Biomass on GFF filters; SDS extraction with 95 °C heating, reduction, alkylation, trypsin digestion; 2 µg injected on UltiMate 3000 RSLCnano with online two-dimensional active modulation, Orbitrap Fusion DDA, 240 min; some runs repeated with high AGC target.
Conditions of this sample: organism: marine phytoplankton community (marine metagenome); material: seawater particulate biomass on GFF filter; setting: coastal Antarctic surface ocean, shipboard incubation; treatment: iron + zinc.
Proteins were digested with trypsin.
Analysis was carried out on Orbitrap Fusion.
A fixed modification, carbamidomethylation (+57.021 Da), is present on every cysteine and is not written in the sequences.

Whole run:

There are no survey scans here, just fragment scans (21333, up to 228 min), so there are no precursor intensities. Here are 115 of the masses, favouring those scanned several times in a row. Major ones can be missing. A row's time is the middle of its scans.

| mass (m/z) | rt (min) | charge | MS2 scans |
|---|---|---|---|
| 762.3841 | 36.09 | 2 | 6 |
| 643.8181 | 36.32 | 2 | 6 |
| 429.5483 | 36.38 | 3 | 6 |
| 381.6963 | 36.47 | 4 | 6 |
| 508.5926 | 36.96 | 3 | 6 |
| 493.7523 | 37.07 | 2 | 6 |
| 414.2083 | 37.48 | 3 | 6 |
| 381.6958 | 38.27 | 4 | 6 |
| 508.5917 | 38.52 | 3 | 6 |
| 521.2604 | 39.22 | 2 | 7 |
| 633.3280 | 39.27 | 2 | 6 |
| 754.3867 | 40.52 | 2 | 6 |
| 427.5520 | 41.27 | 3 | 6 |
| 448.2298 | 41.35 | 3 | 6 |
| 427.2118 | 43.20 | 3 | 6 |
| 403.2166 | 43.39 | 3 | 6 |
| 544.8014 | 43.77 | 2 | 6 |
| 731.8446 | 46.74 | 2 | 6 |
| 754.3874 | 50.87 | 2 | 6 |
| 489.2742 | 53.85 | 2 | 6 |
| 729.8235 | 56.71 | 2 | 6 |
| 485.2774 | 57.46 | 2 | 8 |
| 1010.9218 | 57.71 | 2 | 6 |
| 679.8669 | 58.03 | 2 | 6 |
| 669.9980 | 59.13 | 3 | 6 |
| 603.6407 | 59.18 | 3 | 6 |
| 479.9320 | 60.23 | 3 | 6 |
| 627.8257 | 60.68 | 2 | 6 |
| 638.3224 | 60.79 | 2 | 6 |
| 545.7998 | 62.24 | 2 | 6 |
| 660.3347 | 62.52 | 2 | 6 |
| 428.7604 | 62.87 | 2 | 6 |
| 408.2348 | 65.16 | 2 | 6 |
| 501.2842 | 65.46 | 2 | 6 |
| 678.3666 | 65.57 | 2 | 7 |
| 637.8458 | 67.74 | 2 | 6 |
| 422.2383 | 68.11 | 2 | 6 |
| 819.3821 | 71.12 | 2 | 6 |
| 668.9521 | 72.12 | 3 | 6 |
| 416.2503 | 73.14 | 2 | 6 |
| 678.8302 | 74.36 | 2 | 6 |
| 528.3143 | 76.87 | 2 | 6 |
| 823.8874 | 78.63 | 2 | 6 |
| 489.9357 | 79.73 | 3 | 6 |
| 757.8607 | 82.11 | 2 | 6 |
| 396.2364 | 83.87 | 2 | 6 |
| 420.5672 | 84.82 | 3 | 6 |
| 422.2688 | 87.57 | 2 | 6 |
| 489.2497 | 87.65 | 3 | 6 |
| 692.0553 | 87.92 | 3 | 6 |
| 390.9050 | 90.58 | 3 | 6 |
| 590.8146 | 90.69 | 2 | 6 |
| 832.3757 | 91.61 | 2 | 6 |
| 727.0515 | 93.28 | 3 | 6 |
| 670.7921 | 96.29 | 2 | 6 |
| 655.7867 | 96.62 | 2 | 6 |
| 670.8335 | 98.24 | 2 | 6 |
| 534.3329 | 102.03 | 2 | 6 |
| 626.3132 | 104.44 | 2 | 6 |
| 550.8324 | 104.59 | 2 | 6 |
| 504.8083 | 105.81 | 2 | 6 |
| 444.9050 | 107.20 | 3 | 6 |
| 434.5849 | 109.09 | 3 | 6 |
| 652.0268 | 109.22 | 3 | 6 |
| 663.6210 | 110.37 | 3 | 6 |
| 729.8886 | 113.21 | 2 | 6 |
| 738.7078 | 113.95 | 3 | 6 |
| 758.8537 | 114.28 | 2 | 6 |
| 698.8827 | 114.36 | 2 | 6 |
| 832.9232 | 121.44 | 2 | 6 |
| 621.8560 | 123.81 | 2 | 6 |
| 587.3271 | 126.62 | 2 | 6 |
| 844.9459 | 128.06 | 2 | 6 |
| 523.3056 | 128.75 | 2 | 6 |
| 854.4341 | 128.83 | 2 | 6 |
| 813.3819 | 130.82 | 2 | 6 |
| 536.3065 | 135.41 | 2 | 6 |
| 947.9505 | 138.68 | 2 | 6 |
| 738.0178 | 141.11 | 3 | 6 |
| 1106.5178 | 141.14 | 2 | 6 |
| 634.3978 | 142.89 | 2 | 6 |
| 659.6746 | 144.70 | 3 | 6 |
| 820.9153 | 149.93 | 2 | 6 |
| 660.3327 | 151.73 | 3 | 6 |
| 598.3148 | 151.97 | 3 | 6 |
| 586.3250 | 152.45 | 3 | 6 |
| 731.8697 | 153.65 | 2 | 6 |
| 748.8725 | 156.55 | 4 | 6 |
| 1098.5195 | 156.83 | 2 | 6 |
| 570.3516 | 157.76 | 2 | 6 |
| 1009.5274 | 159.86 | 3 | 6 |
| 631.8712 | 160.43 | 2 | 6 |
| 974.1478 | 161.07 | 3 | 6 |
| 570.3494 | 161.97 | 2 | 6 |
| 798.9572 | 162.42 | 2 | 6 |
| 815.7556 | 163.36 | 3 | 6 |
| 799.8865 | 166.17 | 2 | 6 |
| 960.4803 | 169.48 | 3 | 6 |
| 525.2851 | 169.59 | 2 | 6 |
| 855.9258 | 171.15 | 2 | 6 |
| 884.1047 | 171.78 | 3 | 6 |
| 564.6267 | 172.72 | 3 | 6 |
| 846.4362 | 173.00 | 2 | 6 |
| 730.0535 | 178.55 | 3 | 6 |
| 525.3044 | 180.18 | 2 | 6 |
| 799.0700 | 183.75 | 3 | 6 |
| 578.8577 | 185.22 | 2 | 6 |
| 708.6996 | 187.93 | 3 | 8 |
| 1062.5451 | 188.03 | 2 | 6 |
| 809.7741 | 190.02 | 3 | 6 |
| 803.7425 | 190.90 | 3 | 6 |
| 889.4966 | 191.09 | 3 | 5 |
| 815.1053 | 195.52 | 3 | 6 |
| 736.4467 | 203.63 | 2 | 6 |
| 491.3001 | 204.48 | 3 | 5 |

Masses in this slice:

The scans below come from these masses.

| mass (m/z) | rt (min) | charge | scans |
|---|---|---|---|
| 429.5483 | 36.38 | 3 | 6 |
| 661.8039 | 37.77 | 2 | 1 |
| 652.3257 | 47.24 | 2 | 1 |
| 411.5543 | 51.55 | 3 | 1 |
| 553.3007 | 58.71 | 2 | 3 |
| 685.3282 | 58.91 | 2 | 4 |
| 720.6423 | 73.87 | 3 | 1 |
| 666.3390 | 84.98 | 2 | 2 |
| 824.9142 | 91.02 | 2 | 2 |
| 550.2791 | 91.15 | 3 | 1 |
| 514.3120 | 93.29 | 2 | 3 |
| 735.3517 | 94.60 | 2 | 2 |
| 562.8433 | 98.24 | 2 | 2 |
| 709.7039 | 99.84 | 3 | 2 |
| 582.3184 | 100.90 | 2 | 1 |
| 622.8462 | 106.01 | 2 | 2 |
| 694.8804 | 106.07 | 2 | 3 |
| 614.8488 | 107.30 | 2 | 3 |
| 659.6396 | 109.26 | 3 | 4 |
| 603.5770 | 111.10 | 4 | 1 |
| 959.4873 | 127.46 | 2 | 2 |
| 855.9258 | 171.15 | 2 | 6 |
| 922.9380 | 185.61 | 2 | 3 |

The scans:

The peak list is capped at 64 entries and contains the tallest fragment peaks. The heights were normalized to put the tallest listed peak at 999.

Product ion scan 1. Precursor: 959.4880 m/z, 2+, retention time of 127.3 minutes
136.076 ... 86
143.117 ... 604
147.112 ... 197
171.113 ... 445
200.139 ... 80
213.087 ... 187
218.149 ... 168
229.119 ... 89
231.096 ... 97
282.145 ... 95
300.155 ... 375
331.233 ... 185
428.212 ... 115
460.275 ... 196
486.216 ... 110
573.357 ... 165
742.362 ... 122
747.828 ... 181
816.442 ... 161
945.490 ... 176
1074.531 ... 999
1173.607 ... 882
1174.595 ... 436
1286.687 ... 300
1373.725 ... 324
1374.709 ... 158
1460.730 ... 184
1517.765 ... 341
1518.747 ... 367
What each peak is: [(147.112, "y1 +K"), (218.149, "y2 +A"), (331.233, "y3 +L"), (460.275, "y4 +E"), (573.357, "y5 +L"), (816.442, "y7 +DQ"), (945.490, "y8 +E"), (1074.531, "y9 +E"), (1173.607, "y10 +V"), (1286.687, "y11 +L"), (1373.725, "y12 +S"), (1460.730, "y13 +S"), (1517.765, "y14 +G"), (171.113, "b2 +GL"), (300.155, "b3 +E"), (200.139, "y2-H2O"), (282.145, "b3-H2O"), (143.117, "a2"), (213.087, "int ET-H2O"), (229.119, "int VE"), (231.096, "int ET"), (486.216, "int EDQL")]
Proposed sequence: GLETGSSLVEEDQLELAK
Confidence: very high, 99%

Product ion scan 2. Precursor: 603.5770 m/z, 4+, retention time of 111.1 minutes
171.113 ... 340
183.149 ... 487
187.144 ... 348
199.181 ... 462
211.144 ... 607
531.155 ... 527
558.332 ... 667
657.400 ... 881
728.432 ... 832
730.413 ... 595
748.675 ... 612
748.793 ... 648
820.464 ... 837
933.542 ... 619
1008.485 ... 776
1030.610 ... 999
What each peak is: [(558.332, "y5"), (657.400, "y6 +V"), (820.464, "y7 +Y"), (933.542, "y8 +L"), (1030.610, "y9 +P"), (171.113, "b2 +AV"), (183.149, "int PL-CO"), (211.144, "int PL")]
Proposed sequence: AVSEM[+15.9949]NGHILANKPLYVALAQR
Confidence: high, 90%

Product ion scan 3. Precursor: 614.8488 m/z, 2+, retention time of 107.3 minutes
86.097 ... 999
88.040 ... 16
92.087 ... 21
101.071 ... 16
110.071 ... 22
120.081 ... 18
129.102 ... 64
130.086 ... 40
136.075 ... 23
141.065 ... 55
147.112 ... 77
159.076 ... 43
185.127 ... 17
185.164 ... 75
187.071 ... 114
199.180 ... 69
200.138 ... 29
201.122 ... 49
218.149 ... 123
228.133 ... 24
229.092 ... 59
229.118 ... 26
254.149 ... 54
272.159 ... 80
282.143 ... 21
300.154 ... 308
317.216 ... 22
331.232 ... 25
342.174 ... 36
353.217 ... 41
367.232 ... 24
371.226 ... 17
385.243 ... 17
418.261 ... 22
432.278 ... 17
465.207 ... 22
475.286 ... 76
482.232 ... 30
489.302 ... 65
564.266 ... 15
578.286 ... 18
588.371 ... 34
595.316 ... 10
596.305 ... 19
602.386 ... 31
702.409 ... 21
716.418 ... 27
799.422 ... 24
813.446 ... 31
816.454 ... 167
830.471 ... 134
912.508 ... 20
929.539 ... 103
What each peak is: [(147.112, "y1 +K"), (218.149, "y2 +A"), (331.232, "y3 +I"), (432.278, "y4 +T"), (489.302, "y5 +G"), (602.386, "y6 +L"), (830.471, "y8 +NN"), (929.539, "y9 +V"), (187.071, "b2 +AD"), (300.154, "b3 +L"), (129.102, "y1-H2O"), (130.086, "y1-NH3"), (200.138, "y2-H2O"), (201.122, "y2-NH3"), (813.446, "y8-NH3"), (912.508, "y9-NH3"), (282.143, "b3-H2O"), (159.076, "a2"), (272.159, "a3"), (185.127, "int IA"), (228.133, "int NL"), (229.092, "int NN"), (229.118, "int DL"), (342.174, "int NNL"), (385.243, "int LGTI"), (86.097, "immonium L/I"), (88.040, "immonium D")]
Proposed sequence: ADLVNNLGTIAK
Confidence: moderate, 75%
Runners-up: ADLINNLGTVAK, very low, 15%

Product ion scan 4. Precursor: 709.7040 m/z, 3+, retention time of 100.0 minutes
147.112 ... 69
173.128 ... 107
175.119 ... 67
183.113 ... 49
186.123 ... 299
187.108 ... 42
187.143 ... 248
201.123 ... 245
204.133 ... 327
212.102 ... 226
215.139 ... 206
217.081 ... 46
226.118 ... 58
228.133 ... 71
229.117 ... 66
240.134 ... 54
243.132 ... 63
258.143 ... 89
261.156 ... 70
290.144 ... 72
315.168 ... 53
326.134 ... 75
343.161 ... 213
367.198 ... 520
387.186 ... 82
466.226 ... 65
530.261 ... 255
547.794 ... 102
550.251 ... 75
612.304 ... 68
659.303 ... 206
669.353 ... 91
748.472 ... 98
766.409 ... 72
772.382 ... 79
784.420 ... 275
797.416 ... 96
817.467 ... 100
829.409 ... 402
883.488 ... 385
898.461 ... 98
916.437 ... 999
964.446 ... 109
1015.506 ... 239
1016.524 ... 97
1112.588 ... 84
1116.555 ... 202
What each peak is: [(147.112, "y1 +K"), (204.133, "y2 +G"), (367.198, "y3 +Y"), (530.261, "y4 +Y"), (659.303, "y5 +E"), (772.382, "y6 +L"), (829.409, "y7 +G"), (916.437, "y8 +S"), (1015.506, "y9 +V"), (1116.555, "y10 +T"), (215.139, "b2 +LT"), (784.420, "b8"), (883.488, "b9 +V"), (1112.588, "b11 +QT"), (186.123, "y2-H2O"), (187.108, "y2-NH3"), (766.409, "b8-H2O"), (547.794, "b11-H2O^2"), (669.353, "b14-H2O^2"), (187.143, "a2"), (173.128, "int TV-CO"), (183.113, "int TV-H2O"), (201.123, "int TV"), (228.133, "int VQ"), (240.134, "int GTV-H2O"), (243.132, "int LE"), (258.143, "int GTV"), (387.186, "int EGTV")]
Proposed sequence: LTGKPEGTVQTVSGLEYYGK
Confidence: very high, 99%

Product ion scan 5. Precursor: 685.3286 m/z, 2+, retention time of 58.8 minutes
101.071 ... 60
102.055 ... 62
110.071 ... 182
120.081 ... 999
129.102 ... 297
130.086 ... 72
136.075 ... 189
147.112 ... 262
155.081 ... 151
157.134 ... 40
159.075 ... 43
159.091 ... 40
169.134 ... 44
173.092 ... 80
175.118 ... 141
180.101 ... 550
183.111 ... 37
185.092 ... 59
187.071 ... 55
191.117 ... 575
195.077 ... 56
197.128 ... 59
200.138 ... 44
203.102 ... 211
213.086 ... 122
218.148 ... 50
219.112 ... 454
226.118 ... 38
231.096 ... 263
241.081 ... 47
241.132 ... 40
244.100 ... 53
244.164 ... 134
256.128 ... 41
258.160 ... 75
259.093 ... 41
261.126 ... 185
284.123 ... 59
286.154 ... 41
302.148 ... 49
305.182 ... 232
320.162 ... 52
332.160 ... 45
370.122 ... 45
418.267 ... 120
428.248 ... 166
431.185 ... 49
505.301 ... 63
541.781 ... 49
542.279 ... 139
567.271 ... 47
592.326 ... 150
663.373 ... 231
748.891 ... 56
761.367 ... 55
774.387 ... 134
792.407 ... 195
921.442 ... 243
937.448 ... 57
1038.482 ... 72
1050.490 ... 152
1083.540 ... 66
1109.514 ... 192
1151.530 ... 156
What each peak is: [(147.112, "y1 +K"), (218.148, "y2 +A"), (305.182, "y3 +S"), (418.267, "y4 +I"), (505.301, "y5 +S"), (592.326, "y6 +S"), (663.373, "y7 +A"), (792.407, "y8 +E"), (921.442, "y9 +E"), (1050.490, "y10 +E"), (1151.530, "y11 +T"), (219.112, "b2 +FA"), (320.162, "b3 +T"), (129.102, "y1-H2O"), (130.086, "y1-NH3"), (200.138, "y2-H2O"), (774.387, "y8-H2O"), (567.271, "y11-H2O^2"), (302.148, "b3-H2O"), (431.185, "b4-H2O"), (191.117, "a2"), (155.081, "int AT-H2O"), (159.075, "int AS"), (173.092, "int AT"), (203.102, "int TE-CO"), (213.086, "int TE-H2O"), (231.096, "int TE"), (241.081, "int EE-H2O"), (259.093, "int EE"), (102.055, "immonium E"), (120.081, "immonium F")]
Proposed sequence: FATEEEASSISAK
Confidence: very high, 99%

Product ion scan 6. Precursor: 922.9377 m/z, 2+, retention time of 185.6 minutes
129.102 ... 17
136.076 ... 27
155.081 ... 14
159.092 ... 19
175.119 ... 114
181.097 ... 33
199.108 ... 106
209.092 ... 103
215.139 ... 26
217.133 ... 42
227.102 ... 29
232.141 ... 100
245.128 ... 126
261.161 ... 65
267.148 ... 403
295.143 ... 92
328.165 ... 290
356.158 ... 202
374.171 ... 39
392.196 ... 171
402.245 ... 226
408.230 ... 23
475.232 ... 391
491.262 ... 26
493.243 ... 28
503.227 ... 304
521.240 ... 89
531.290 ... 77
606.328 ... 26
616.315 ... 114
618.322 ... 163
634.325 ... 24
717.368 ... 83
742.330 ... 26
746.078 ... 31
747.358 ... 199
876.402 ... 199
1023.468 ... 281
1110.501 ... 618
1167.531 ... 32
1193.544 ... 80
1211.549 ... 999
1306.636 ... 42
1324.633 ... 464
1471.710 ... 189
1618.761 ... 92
What each peak is: [(175.119, "y1 +R"), (1211.549, "y11"), (1324.633, "y12 +L"), (1471.710, "y13 +F"), (1618.761, "y14 +F"), (227.102, "b2 +EP"), (374.171, "b3 +F"), (521.240, "b4 +F"), (634.325, "b5 +L"), (245.128, "y2-NH3"), (1193.544, "y11-H2O"), (1306.636, "y12-H2O"), (209.092, "b2-H2O"), (356.158, "b3-H2O"), (503.227, "b4-H2O"), (616.315, "b5-H2O"), (199.108, "a2"), (493.243, "a4"), (606.328, "a5"), (261.161, "int FL"), (267.148, "int FF-CO"), (295.143, "int FF"), (392.196, "int PFF"), (408.230, "int FFL"), (136.076, "immonium Y")]
Proposed sequence: EPFFLSGTNYNEALSR
Confidence: moderate, 80%
Runners-up: other, very low, 20%

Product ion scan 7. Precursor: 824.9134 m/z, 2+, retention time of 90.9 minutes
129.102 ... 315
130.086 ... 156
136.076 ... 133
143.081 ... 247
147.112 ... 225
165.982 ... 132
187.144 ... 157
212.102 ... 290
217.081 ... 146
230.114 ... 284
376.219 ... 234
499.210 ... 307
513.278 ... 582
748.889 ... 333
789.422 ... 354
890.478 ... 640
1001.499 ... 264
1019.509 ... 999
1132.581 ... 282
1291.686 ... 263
What each peak is: [(147.112, "y1 +K"), (376.219, "y4 +TGA"), (513.278, "y5 +H"), (789.422, "y7 +YI"), (890.478, "y8 +T"), (1019.509, "y9 +E"), (1132.581, "y10 +I"), (143.081, "b2 +AA"), (230.114, "b3 +S"), (129.102, "y1-H2O"), (130.086, "y1-NH3"), (1001.499, "y9-H2O"), (212.102, "b3-H2O"), (499.210, "b6-H2O"), (217.081, "int SE"), (136.076, "immonium Y")]
Proposed sequence: AASEGTIETYIHTGAK
Confidence: very high, 99%

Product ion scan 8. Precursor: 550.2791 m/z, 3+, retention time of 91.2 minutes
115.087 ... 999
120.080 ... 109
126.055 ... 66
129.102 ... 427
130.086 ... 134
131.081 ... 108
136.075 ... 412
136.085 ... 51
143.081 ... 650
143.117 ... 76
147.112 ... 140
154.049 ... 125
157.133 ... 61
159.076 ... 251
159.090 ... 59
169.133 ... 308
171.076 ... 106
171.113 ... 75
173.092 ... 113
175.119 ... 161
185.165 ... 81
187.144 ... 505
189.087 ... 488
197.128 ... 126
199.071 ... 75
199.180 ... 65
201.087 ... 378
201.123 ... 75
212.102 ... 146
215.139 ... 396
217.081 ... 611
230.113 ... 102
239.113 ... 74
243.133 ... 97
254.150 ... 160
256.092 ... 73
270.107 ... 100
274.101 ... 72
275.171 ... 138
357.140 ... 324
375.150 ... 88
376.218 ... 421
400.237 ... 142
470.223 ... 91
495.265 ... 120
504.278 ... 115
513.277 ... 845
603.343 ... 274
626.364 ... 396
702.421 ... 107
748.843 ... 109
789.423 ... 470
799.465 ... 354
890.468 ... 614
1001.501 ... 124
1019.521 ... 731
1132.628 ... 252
Same neutral mass as scan 7, in a different charge state and at about the same time. Shared peaks include scan 7's b2, b3, y1, y4, y5, y7, y8 and y9.
What each peak is: [(147.112, "y1 +K"), (275.171, "y3 +GA"), (376.218, "y4 +T"), (513.277, "y5 +H"), (626.364, "y6 +I"), (789.423, "y7 +Y"), (890.468, "y8 +T"), (1019.521, "y9 +E"), (143.081, "b2 +AA"), (230.113, "b3 +S"), (129.102, "y1-H2O"), (130.086, "y1-NH3"), (201.123, "y2-NH3"), (495.265, "y5-H2O"), (1001.501, "y9-H2O"), (212.102, "b3-H2O"), (115.087, "a2"), (131.081, "int AS-CO"), (159.076, "int AS"), (187.144, "int TI-CO"), (189.087, "int SE-CO"), (197.128, "int TI-H2O"), (199.071, "int SE-H2O"), (215.139, "int TI"), (217.081, "int SE"), (239.113, "int HT"), (243.133, "int IE"), (256.092, "int SEG-H2O"), (274.101, "int SEG"), (375.150, "int SEGT"), (136.075, "immonium Y")]
Proposed sequence: AASEGTIETYIHTGAK
Confidence: very high, 99%

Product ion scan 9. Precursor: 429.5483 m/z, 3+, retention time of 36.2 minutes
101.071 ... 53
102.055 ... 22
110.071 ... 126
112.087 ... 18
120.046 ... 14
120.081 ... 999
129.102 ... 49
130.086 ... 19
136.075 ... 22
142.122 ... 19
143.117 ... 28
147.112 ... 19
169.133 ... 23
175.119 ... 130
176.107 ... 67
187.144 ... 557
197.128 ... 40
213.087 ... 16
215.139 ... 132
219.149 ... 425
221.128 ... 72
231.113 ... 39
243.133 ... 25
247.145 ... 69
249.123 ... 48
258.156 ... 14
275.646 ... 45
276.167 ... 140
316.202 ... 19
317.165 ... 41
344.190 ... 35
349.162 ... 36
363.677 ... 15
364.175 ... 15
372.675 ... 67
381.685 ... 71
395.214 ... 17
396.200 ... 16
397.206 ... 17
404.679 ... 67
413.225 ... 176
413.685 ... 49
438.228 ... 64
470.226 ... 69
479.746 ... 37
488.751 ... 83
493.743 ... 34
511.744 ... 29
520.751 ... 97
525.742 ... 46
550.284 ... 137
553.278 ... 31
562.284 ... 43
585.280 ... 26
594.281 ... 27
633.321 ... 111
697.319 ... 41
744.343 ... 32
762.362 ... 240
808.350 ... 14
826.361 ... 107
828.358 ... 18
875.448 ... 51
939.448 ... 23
What each peak is: [(175.119, "y1 +R"), (276.167, "y2 +T"), (413.225, "y3 +H"), (550.284, "y4 +H"), (275.646, "y4^2"), (697.319, "y5 +M[+15.9949]"), (349.162, "y5^2"), (826.361, "y6 +E"), (413.685, "y6^2"), (939.448, "y7 +I"), (470.226, "y7^2"), (520.751, "y8^2 +T"), (594.281, "y9^2 +F"), (247.145, "b2 +VF"), (258.156, "y2-H2O"), (395.214, "y3-H2O"), (396.200, "y3-NH3"), (633.321, "y5-CH4SO"), (317.165, "y5-CH4SO^2"), (762.362, "y6-CH4SO"), (808.350, "y6-H2O"), (381.685, "y6-CH4SO^2"), (404.679, "y6-H2O^2"), (875.448, "y7-CH4SO"), (438.228, "y7-CH4SO^2"), (488.751, "y8-CH4SO^2"), (511.744, "y8-H2O^2"), (562.284, "y9-CH4SO^2"), (585.280, "y9-H2O^2"), (219.149, "a2"), (187.144, "int TI-CO"), (197.128, "int TI-H2O"), (215.139, "int TI"), (221.128, "int FT-CO"), (231.113, "int FT-H2O"), (243.133, "int IE"), (249.123, "int FT"), (102.055, "immonium E"), (110.071, "immonium H"), (112.087, "immonium R-NH3"), (120.081, "immonium F")]
Proposed sequence: VFTIEM[+15.9949]HHTR
Confidence: very high, 99%

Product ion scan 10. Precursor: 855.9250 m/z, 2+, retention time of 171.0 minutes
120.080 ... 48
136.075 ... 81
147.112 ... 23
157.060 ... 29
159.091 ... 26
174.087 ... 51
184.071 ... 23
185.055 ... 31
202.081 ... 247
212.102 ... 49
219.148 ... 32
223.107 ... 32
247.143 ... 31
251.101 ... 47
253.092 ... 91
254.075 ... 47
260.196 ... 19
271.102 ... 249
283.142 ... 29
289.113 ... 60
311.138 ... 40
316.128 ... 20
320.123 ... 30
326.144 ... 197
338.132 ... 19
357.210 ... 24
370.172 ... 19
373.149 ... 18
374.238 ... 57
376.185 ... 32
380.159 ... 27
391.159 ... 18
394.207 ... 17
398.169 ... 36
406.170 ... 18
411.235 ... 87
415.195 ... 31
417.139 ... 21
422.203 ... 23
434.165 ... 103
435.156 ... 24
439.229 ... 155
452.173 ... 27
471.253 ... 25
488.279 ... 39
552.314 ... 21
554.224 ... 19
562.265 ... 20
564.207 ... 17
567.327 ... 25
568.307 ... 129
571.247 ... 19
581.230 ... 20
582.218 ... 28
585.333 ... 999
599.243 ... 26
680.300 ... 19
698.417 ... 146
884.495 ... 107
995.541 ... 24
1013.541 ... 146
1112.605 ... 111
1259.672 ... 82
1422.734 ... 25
What each peak is: [(147.112, "y1 +K"), (260.196, "y2 +I"), (374.238, "y3 +N"), (488.279, "y4 +N"), (585.333, "y5 +P"), (698.417, "y6 +I"), (884.495, "y7 +W"), (1013.541, "y8 +E"), (1112.605, "y9 +V"), (1259.672, "y10 +F"), (1422.734, "y11 +Y"), (202.081, "b2 +NS"), (289.113, "b3 +S"), (452.173, "b4 +Y"), (599.243, "b5 +F"), (357.210, "y3-NH3"), (471.253, "y4-NH3"), (568.307, "y5-NH3"), (184.071, "b2-H2O"), (185.055, "b2-NH3"), (271.102, "b3-H2O"), (434.165, "b4-H2O"), (581.230, "b5-H2O"), (582.218, "b5-NH3"), (680.300, "b6-H2O"), (174.087, "a2"), (571.247, "a5"), (212.102, "int PN"), (219.148, "int FV-CO"), (223.107, "int SY-CO"), (247.143, "int FV"), (251.101, "int SY"), (283.142, "int YF-CO"), (311.138, "int YF"), (316.128, "int EW"), (320.123, "int SSY-H2O"), (326.144, "int PNN"), (338.132, "int SSY"), (376.185, "int FVE"), (380.159, "int SYF-H2O"), (398.169, "int SYF"), (415.195, "int VEW"), (439.229, "int IPNN"), (562.265, "int FVEW"), (120.080, "immonium F"), (136.075, "immonium Y"), (159.091, "immonium W")]
Proposed sequence: NSSYFVEWIPNNIK
Confidence: very high, 99%

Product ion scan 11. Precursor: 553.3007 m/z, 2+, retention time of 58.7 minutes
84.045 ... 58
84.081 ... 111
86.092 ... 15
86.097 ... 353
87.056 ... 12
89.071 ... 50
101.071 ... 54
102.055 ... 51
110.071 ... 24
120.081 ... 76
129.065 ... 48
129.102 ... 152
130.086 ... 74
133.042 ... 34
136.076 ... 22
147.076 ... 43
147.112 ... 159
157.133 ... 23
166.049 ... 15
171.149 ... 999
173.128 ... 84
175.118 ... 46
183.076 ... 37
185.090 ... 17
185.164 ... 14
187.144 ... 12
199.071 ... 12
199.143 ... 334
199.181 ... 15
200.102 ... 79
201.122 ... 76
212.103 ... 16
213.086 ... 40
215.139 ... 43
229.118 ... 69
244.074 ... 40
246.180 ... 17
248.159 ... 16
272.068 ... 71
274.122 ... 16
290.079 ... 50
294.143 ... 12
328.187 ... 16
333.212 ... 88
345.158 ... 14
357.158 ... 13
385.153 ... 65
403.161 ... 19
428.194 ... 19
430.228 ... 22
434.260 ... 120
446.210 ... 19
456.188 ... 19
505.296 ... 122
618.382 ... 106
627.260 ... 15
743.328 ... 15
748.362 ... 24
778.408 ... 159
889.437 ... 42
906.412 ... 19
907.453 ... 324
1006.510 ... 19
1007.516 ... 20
What each peak is: [(147.112, "y1 +K"), (246.180, "y2 +V"), (333.212, "y3 +S"), (434.260, "y4 +T"), (505.296, "y5 +A"), (618.382, "y6 +L"), (778.408, "y7 +C"), (907.453, "y8 +E"), (199.143, "b2 +VV"), (328.187, "b3 +E"), (129.102, "y1-H2O"), (130.086, "y1-NH3"), (889.437, "y8-H2O"), (171.149, "a2"), (201.122, "int VE-CO"), (229.118, "int VE"), (272.068, "int EC-H2O"), (274.122, "int CL"), (290.079, "int EC"), (345.158, "int CLA"), (385.153, "int ECL-H2O"), (403.161, "int ECL"), (84.045, "immonium E-H2O"), (84.081, "immonium K-NH3"), (86.097, "immonium L/I"), (102.055, "immonium E"), (133.042, "immonium C(cam)")]
Proposed sequence: VVECLATSVK
Confidence: very high, 99%

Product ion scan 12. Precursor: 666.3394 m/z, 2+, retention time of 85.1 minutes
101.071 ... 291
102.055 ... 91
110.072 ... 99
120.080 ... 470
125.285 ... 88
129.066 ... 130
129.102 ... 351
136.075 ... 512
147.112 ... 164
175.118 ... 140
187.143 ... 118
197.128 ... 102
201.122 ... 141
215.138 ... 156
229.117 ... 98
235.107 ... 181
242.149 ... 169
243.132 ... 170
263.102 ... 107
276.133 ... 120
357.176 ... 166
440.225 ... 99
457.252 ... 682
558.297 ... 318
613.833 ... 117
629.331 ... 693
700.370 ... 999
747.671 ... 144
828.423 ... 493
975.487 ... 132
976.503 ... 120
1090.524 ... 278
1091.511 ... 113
What each peak is: [(175.118, "y1 +R"), (457.252, "y4 +PQG"), (558.297, "y5 +T"), (629.331, "y6 +A"), (700.370, "y7 +A"), (828.423, "y8 +Q"), (975.487, "y9 +F"), (1090.524, "y10 +D"), (129.066, "b2 +GA"), (242.149, "b3 +L"), (357.176, "b4 +D"), (440.225, "y4-NH3"), (101.071, "a2"), (201.122, "int LD-CO"), (229.117, "int LD"), (235.107, "int DF-CO"), (263.102, "int DF"), (276.133, "int FQ"), (120.080, "immonium F")]
Proposed sequence: GALDFQAATPQGR
Confidence: very high, 99%

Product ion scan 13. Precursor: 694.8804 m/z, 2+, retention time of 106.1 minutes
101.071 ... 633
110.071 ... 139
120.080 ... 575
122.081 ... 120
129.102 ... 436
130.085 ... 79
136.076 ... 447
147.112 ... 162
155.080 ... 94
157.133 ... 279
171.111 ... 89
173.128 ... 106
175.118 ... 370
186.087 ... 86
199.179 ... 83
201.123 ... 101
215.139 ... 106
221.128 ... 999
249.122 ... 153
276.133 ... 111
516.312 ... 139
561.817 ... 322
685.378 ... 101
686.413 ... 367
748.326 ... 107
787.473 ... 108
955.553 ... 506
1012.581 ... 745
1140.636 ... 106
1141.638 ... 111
What each peak is: [(175.118, "y1 +R"), (516.312, "y4 +IVE"), (686.413, "y6 +GI"), (787.473, "y7 +T"), (955.553, "y9 +PA"), (1012.581, "y10 +G"), (1140.636, "y11 +Q"), (249.122, "b2 +TF"), (561.817, "y11-H2O^2"), (221.128, "a2"), (155.080, "int GP"), (171.111, "int GI"), (186.087, "int QG"), (276.133, "int FQ"), (101.071, "immonium Q"), (120.080, "immonium F"), (1141.638, "y11 iso1")]
Proposed sequence: TFQGPATGIIVER
Confidence: very high, 99%

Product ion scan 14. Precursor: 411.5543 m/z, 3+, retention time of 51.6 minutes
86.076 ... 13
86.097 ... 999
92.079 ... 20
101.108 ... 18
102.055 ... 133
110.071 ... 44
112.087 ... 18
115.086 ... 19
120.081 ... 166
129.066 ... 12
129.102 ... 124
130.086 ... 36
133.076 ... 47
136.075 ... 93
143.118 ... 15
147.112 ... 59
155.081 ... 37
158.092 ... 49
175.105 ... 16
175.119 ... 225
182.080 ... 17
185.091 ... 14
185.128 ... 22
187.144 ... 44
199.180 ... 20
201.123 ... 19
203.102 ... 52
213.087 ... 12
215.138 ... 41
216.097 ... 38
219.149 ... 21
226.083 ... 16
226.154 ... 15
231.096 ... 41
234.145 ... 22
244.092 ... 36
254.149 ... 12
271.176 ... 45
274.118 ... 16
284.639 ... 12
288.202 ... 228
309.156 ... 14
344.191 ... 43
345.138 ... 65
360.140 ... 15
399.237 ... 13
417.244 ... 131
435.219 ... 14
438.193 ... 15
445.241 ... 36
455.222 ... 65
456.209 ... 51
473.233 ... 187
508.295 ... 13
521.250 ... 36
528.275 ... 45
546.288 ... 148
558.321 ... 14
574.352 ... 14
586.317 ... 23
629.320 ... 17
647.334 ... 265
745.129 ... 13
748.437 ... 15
What each peak is: [(175.119, "y1 +R"), (288.202, "y2 +L"), (417.244, "y3 +E"), (546.288, "y4 +E"), (647.334, "y5 +T"), (344.191, "b3 +KTN"), (473.233, "b4 +E"), (586.317, "b5 +I"), (158.092, "y1-NH3"), (271.176, "y2-NH3"), (399.237, "y3-H2O"), (528.275, "y4-H2O"), (629.320, "y5-H2O"), (455.222, "b4-H2O"), (456.209, "b4-NH3"), (101.108, "a1"), (445.241, "a4"), (558.321, "a5"), (187.144, "int IT-CO"), (203.102, "int TE-CO"), (213.087, "int TE-H2O"), (215.138, "int IT"), (216.097, "int TN"), (226.083, "int NE-H2O"), (231.096, "int TE"), (244.092, "int NE"), (345.138, "int TNE"), (360.140, "int TEE"), (86.097, "immonium L/I"), (102.055, "immonium E"), (112.087, "immonium R-NH3")]
Proposed sequence: KTNEITEELR
Confidence: very high, 99%

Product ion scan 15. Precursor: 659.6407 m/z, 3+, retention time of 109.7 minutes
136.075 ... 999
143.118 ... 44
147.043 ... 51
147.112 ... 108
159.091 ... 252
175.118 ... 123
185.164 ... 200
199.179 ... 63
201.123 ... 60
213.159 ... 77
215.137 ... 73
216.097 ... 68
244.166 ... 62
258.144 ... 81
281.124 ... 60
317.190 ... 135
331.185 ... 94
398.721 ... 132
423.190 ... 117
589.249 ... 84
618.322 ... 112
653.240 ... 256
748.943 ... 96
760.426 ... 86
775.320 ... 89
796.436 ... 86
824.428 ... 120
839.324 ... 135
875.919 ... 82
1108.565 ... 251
What each peak is: none
Proposed sequence: no peptide assigned

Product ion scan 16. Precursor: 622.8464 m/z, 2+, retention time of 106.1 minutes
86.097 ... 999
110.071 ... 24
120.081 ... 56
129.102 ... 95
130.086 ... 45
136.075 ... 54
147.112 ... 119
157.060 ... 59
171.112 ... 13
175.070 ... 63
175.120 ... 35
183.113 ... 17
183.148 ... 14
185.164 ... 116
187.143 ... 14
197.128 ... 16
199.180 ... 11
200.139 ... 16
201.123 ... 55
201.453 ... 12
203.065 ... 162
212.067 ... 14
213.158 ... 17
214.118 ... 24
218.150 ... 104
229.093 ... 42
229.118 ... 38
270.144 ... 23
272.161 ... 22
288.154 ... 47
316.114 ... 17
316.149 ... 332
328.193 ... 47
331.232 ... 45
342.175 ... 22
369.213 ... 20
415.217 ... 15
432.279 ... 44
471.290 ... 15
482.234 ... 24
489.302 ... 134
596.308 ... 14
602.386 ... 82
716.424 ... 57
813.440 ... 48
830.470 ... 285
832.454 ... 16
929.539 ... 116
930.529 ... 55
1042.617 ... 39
What each peak is: [(147.112, "y1 +K"), (218.150, "y2 +A"), (331.232, "y3 +I"), (432.279, "y4 +T"), (489.302, "y5 +G"), (602.386, "y6 +L"), (716.424, "y7 +N"), (830.470, "y8 +N"), (929.539, "y9 +V"), (1042.617, "y10 +L"), (203.065, "b2 +SD"), (316.149, "b3 +L"), (415.217, "b4 +V"), (129.102, "y1-H2O"), (130.086, "y1-NH3"), (200.139, "y2-H2O"), (201.123, "y2-NH3"), (471.290, "y5-H2O"), (813.440, "y8-NH3"), (175.070, "a2"), (288.154, "a3"), (171.112, "int LG"), (185.164, "int LV-CO"), (213.158, "int LV"), (214.118, "int VN"), (229.093, "int NN"), (229.118, "int DL"), (272.161, "int LGT"), (342.175, "int NNL"), (86.097, "immonium L/I")]
Proposed sequence: SDLVNNLGTIAK
Confidence: very high, 99%

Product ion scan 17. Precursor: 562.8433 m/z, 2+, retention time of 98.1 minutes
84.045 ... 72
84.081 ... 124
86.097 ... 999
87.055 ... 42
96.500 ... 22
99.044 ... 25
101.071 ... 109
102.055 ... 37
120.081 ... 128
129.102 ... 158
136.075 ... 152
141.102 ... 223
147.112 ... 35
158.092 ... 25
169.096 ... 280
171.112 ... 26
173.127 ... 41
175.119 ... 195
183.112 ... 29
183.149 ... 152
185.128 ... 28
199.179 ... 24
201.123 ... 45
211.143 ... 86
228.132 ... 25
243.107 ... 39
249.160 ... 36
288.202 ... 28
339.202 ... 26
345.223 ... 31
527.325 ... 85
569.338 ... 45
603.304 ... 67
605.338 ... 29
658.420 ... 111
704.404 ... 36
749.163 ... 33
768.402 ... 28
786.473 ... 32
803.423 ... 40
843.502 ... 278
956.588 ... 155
What each peak is: none
Proposed sequence: unassigned

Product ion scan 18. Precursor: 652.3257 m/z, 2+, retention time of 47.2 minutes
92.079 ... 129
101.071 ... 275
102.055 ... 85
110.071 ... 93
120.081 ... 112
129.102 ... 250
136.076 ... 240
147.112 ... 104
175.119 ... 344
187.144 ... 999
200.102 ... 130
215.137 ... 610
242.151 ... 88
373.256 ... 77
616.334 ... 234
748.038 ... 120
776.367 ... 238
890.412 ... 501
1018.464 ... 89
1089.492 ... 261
What each peak is: [(175.119, "y1 +R"), (373.256, "y3 +VV"), (616.334, "y6 +GAD"), (776.367, "y7 +C"), (890.412, "y8 +N"), (1018.464, "y9 +Q"), (1089.492, "y10 +A"), (215.137, "b2 +TL"), (187.144, "a2"), (200.102, "int AQ"), (101.071, "immonium Q")]
Proposed sequence: TLAQNCGADVVR
Confidence: very high, 99%

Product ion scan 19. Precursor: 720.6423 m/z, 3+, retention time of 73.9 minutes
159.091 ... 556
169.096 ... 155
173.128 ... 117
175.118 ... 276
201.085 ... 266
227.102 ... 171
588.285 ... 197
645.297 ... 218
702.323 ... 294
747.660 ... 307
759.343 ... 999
What each peak is: [(175.118, "y1 +R"), (588.285, "y8"), (645.297, "y9 +G"), (702.323, "y10 +G"), (759.343, "y11 +G"), (201.085, "b2 +AE"), (227.102, "int PE"), (159.091, "immonium W")]
Proposed sequence: AEEVTGGSPEEEWGGGGGGGGGAR
Confidence: high, 90%

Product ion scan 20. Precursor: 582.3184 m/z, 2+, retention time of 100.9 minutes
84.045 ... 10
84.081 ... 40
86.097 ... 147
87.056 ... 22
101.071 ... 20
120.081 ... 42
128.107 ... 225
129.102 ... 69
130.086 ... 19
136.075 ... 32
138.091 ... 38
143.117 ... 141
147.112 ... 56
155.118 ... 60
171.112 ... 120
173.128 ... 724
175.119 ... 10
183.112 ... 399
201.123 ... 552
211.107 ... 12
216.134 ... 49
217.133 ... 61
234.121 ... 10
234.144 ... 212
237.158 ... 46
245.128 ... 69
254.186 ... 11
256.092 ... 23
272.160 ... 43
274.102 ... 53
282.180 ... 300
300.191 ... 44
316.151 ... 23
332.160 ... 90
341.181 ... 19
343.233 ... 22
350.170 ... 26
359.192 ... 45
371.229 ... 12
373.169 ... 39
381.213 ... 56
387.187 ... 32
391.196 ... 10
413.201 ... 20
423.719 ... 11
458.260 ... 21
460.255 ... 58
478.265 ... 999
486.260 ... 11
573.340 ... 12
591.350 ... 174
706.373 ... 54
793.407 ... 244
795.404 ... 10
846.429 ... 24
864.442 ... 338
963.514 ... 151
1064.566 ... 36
What each peak is: [(147.112, "y1 +K"), (234.144, "y2 +S"), (381.213, "y3 +F"), (478.265, "y4 +P"), (591.350, "y5 +I"), (706.373, "y6 +D"), (793.407, "y7 +S"), (864.442, "y8 +A"), (963.514, "y9 +V"), (1064.566, "y10 +T"), (201.123, "b2 +VT"), (300.191, "b3 +V"), (371.229, "b4 +A"), (458.260, "b5 +S"), (129.102, "y1-H2O"), (130.086, "y1-NH3"), (216.134, "y2-H2O"), (460.255, "y4-H2O"), (573.340, "y5-H2O"), (846.429, "y8-H2O"), (423.719, "y8-H2O^2"), (183.112, "b2-H2O"), (282.180, "b3-H2O"), (173.128, "a2"), (343.233, "a4"), (143.117, "int VA-CO"), (171.112, "int VA"), (217.133, "int PF-CO"), (245.128, "int PF"), (256.092, "int ASD-H2O"), (272.160, "int TVA"), (274.102, "int ASD"), (316.151, "int SDI"), (332.160, "int PFS"), (359.192, "int TVAS"), (373.169, "int VASD"), (387.187, "int ASDI"), (413.201, "int SDIP"), (84.081, "immonium K-NH3"), (86.097, "immonium L/I"), (120.081, "immonium F")]
Proposed sequence: VTVASDIPFSK
Confidence: very high, 99%

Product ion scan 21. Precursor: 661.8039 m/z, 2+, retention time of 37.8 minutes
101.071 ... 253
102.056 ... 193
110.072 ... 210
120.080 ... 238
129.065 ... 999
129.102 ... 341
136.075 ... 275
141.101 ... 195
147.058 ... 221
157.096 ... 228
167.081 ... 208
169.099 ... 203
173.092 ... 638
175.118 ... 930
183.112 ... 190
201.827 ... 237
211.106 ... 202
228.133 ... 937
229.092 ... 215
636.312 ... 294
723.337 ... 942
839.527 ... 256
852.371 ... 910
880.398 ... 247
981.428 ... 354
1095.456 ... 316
What each peak is: [(175.118, "y1 +R"), (636.312, "y5"), (723.337, "y6 +S"), (852.371, "y7 +E"), (981.428, "y8 +E"), (1095.456, "y9 +N"), (228.133, "b2 +IN"), (211.106, "b2-NH3"), (229.092, "int NN"), (101.071, "immonium Q"), (102.056, "immonium E"), (120.080, "immonium F")]
Proposed sequence: INNEESGQFER
Confidence: very high, 99%

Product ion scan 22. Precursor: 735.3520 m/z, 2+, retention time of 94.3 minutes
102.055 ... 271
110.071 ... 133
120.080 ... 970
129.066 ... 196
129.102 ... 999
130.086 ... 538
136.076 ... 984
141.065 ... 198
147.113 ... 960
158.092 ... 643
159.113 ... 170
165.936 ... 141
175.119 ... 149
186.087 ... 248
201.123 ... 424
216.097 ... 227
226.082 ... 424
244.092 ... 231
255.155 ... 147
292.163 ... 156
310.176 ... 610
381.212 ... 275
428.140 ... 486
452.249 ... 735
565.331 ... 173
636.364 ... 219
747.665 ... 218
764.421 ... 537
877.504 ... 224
What each peak is: [(147.113, "y1 +K"), (310.176, "y2 +Y"), (381.212, "y3 +A"), (452.249, "y4 +A"), (565.331, "y5 +I"), (636.364, "y6 +A"), (764.421, "y7 +Q"), (877.504, "y8 +L"), (244.092, "b2 +EN"), (129.102, "y1-H2O"), (130.086, "y1-NH3"), (292.163, "y2-H2O"), (226.082, "b2-H2O"), (428.140, "b4-H2O"), (102.055, "a1"), (216.097, "a2"), (136.076, "immonium Y")]
Proposed sequence: ENSDM[+15.9949]LQAIAAYK
Confidence: very high, 99%

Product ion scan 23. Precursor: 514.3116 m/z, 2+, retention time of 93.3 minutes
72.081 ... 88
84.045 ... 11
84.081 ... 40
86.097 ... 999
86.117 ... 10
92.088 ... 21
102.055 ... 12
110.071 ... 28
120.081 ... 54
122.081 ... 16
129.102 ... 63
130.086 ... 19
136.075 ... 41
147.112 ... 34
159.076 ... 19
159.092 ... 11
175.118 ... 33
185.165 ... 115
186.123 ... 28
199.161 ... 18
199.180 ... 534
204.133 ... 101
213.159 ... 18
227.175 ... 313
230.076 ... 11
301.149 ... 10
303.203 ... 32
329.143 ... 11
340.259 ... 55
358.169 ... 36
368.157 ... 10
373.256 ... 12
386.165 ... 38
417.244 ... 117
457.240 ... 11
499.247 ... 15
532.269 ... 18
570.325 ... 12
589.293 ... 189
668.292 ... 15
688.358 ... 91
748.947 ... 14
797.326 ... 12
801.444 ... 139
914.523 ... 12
What each peak is: [(147.112, "y1 +K"), (204.133, "y2 +G"), (303.203, "y3 +V"), (417.244, "y5 +GG"), (532.269, "y6 +D"), (589.293, "y7 +G"), (688.358, "y8 +V"), (801.444, "y9 +L"), (914.523, "y10 +L"), (227.175, "b2 +LL"), (340.259, "b3 +L"), (129.102, "y1-H2O"), (130.086, "y1-NH3"), (186.123, "y2-H2O"), (199.180, "a2"), (185.165, "int LV-CO"), (213.159, "int LV"), (230.076, "int GDG"), (329.143, "int VGDG"), (72.081, "immonium V"), (84.081, "immonium K-NH3"), (86.097, "immonium L/I")]
Proposed sequence: LLLVGDGGVGK
Confidence: moderate, 80%
Runners-up: LILVGDGGVGK, very low, 20%

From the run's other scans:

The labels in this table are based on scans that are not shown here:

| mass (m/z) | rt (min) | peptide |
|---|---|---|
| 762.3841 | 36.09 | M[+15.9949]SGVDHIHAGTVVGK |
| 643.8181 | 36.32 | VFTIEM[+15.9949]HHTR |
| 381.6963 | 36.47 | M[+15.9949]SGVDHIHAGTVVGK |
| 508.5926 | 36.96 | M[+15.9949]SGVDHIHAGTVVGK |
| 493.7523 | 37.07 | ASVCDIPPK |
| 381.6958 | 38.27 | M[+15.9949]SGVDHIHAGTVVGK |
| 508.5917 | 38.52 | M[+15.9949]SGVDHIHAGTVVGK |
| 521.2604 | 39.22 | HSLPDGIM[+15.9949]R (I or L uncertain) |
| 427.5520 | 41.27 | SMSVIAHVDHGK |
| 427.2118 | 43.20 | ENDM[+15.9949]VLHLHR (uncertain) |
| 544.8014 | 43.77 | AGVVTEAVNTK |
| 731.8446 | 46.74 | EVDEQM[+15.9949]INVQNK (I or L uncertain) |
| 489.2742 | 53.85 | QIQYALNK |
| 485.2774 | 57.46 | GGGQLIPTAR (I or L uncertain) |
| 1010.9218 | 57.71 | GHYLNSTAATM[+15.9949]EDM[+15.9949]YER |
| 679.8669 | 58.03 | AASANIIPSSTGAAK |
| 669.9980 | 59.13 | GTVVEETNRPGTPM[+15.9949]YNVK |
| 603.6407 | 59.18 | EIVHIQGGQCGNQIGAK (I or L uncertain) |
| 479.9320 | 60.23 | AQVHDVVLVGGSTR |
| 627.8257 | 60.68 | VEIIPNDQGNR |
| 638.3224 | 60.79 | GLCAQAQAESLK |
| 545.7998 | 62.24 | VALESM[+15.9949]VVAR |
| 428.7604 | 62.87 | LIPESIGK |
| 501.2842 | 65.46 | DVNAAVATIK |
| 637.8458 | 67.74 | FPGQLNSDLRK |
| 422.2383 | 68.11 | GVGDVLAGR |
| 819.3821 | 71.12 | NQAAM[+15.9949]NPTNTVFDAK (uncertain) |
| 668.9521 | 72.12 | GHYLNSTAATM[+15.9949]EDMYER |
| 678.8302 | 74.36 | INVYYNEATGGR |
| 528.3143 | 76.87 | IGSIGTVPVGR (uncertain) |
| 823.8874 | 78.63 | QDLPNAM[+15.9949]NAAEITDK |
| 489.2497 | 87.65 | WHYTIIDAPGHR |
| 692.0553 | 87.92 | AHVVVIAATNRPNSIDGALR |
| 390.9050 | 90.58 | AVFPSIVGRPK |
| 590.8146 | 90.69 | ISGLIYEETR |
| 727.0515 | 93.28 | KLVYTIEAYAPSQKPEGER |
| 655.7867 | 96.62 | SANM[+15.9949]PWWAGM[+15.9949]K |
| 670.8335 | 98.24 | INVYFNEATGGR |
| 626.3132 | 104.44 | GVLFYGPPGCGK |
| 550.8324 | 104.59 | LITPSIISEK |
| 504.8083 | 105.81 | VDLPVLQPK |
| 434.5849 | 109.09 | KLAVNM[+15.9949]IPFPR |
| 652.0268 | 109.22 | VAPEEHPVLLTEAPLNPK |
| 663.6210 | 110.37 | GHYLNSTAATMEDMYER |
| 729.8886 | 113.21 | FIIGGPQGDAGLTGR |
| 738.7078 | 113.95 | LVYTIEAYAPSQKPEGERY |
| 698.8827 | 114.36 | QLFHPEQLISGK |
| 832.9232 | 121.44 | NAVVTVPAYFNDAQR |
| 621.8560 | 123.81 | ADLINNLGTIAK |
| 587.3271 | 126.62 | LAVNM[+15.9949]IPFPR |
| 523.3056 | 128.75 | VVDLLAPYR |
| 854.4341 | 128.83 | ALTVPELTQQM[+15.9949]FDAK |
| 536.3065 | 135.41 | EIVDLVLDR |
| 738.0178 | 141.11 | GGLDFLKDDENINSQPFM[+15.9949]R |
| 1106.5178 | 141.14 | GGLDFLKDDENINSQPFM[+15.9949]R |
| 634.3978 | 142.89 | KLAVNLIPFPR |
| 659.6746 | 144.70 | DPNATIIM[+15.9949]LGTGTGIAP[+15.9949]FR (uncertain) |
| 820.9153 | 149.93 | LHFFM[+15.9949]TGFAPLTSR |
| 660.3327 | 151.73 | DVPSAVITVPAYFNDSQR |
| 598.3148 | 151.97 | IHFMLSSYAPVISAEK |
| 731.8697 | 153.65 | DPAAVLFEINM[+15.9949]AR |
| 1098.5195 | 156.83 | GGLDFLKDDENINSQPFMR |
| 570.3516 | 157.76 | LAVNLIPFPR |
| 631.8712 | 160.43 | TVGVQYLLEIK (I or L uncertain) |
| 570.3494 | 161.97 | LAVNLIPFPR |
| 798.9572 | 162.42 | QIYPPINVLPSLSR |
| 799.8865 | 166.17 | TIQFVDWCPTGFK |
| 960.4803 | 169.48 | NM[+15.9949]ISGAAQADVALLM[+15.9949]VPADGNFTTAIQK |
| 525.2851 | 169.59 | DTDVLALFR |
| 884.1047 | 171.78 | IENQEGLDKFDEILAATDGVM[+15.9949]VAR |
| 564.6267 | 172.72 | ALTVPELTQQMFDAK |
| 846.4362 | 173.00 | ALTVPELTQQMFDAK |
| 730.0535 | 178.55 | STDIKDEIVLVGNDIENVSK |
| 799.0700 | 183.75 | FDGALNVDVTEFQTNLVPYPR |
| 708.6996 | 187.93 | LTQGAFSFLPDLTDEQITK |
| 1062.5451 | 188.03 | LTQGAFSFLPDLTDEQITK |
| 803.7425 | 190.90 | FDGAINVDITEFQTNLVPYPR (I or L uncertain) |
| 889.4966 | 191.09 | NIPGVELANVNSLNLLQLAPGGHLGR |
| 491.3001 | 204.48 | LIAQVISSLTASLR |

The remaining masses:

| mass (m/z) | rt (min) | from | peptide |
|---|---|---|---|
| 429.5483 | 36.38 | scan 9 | VFTIEM[+15.9949]HHTR |
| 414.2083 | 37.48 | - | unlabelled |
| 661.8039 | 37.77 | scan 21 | INNEESGQFER |
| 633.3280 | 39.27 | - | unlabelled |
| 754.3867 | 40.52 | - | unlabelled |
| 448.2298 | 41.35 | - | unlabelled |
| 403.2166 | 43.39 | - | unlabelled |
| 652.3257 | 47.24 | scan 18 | TLAQNCGADVVR |
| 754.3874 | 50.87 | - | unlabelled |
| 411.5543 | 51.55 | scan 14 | KTNEITEELR |
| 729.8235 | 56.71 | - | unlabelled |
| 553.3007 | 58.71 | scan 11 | VVECLATSVK |
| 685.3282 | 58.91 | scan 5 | FATEEEASSISAK |
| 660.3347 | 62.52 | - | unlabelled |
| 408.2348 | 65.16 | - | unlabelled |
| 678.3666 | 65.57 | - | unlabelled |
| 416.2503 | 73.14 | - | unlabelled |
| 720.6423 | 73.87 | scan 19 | AEEVTGGSPEEEWGGGGGGGGGAR |
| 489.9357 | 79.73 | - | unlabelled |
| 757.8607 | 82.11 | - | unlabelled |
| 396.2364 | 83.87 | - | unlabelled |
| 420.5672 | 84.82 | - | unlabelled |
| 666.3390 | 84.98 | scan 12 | GALDFQAATPQGR |
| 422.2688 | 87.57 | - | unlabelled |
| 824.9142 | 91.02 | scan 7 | AASEGTIETYIHTGAK |
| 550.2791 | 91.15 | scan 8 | AASEGTIETYIHTGAK |
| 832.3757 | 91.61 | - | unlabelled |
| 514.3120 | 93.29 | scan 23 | LLLVGDGGVGK (I or L uncertain) |
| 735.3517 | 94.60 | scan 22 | ENSDM[+15.9949]LQAIAAYK |
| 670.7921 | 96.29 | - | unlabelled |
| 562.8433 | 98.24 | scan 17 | unlabelled |
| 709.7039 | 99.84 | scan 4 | LTGKPEGTVQTVSGLEYYGK |
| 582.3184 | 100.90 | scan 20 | VTVASDIPFSK |
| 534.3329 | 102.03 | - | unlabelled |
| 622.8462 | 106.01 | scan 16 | SDLVNNLGTIAK |
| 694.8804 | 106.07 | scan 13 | TFQGPATGIIVER |
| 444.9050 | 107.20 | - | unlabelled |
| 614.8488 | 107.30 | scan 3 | ADLVNNLGTIAK (uncertain) |
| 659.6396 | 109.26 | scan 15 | unlabelled |
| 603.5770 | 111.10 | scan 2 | AVSEM[+15.9949]NGHILANKPLYVALAQR |
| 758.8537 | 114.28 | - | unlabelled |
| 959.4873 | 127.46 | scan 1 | GLETGSSLVEEDQLELAK |
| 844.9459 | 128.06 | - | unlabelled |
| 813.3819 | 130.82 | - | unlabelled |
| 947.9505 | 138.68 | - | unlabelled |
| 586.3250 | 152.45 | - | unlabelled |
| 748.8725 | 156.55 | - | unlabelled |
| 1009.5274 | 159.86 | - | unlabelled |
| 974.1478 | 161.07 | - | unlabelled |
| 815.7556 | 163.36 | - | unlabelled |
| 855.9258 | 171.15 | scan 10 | NSSYFVEWIPNNIK |
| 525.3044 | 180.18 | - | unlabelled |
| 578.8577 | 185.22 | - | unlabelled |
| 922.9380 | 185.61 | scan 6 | EPFFLSGTNYNEALSR (uncertain) |
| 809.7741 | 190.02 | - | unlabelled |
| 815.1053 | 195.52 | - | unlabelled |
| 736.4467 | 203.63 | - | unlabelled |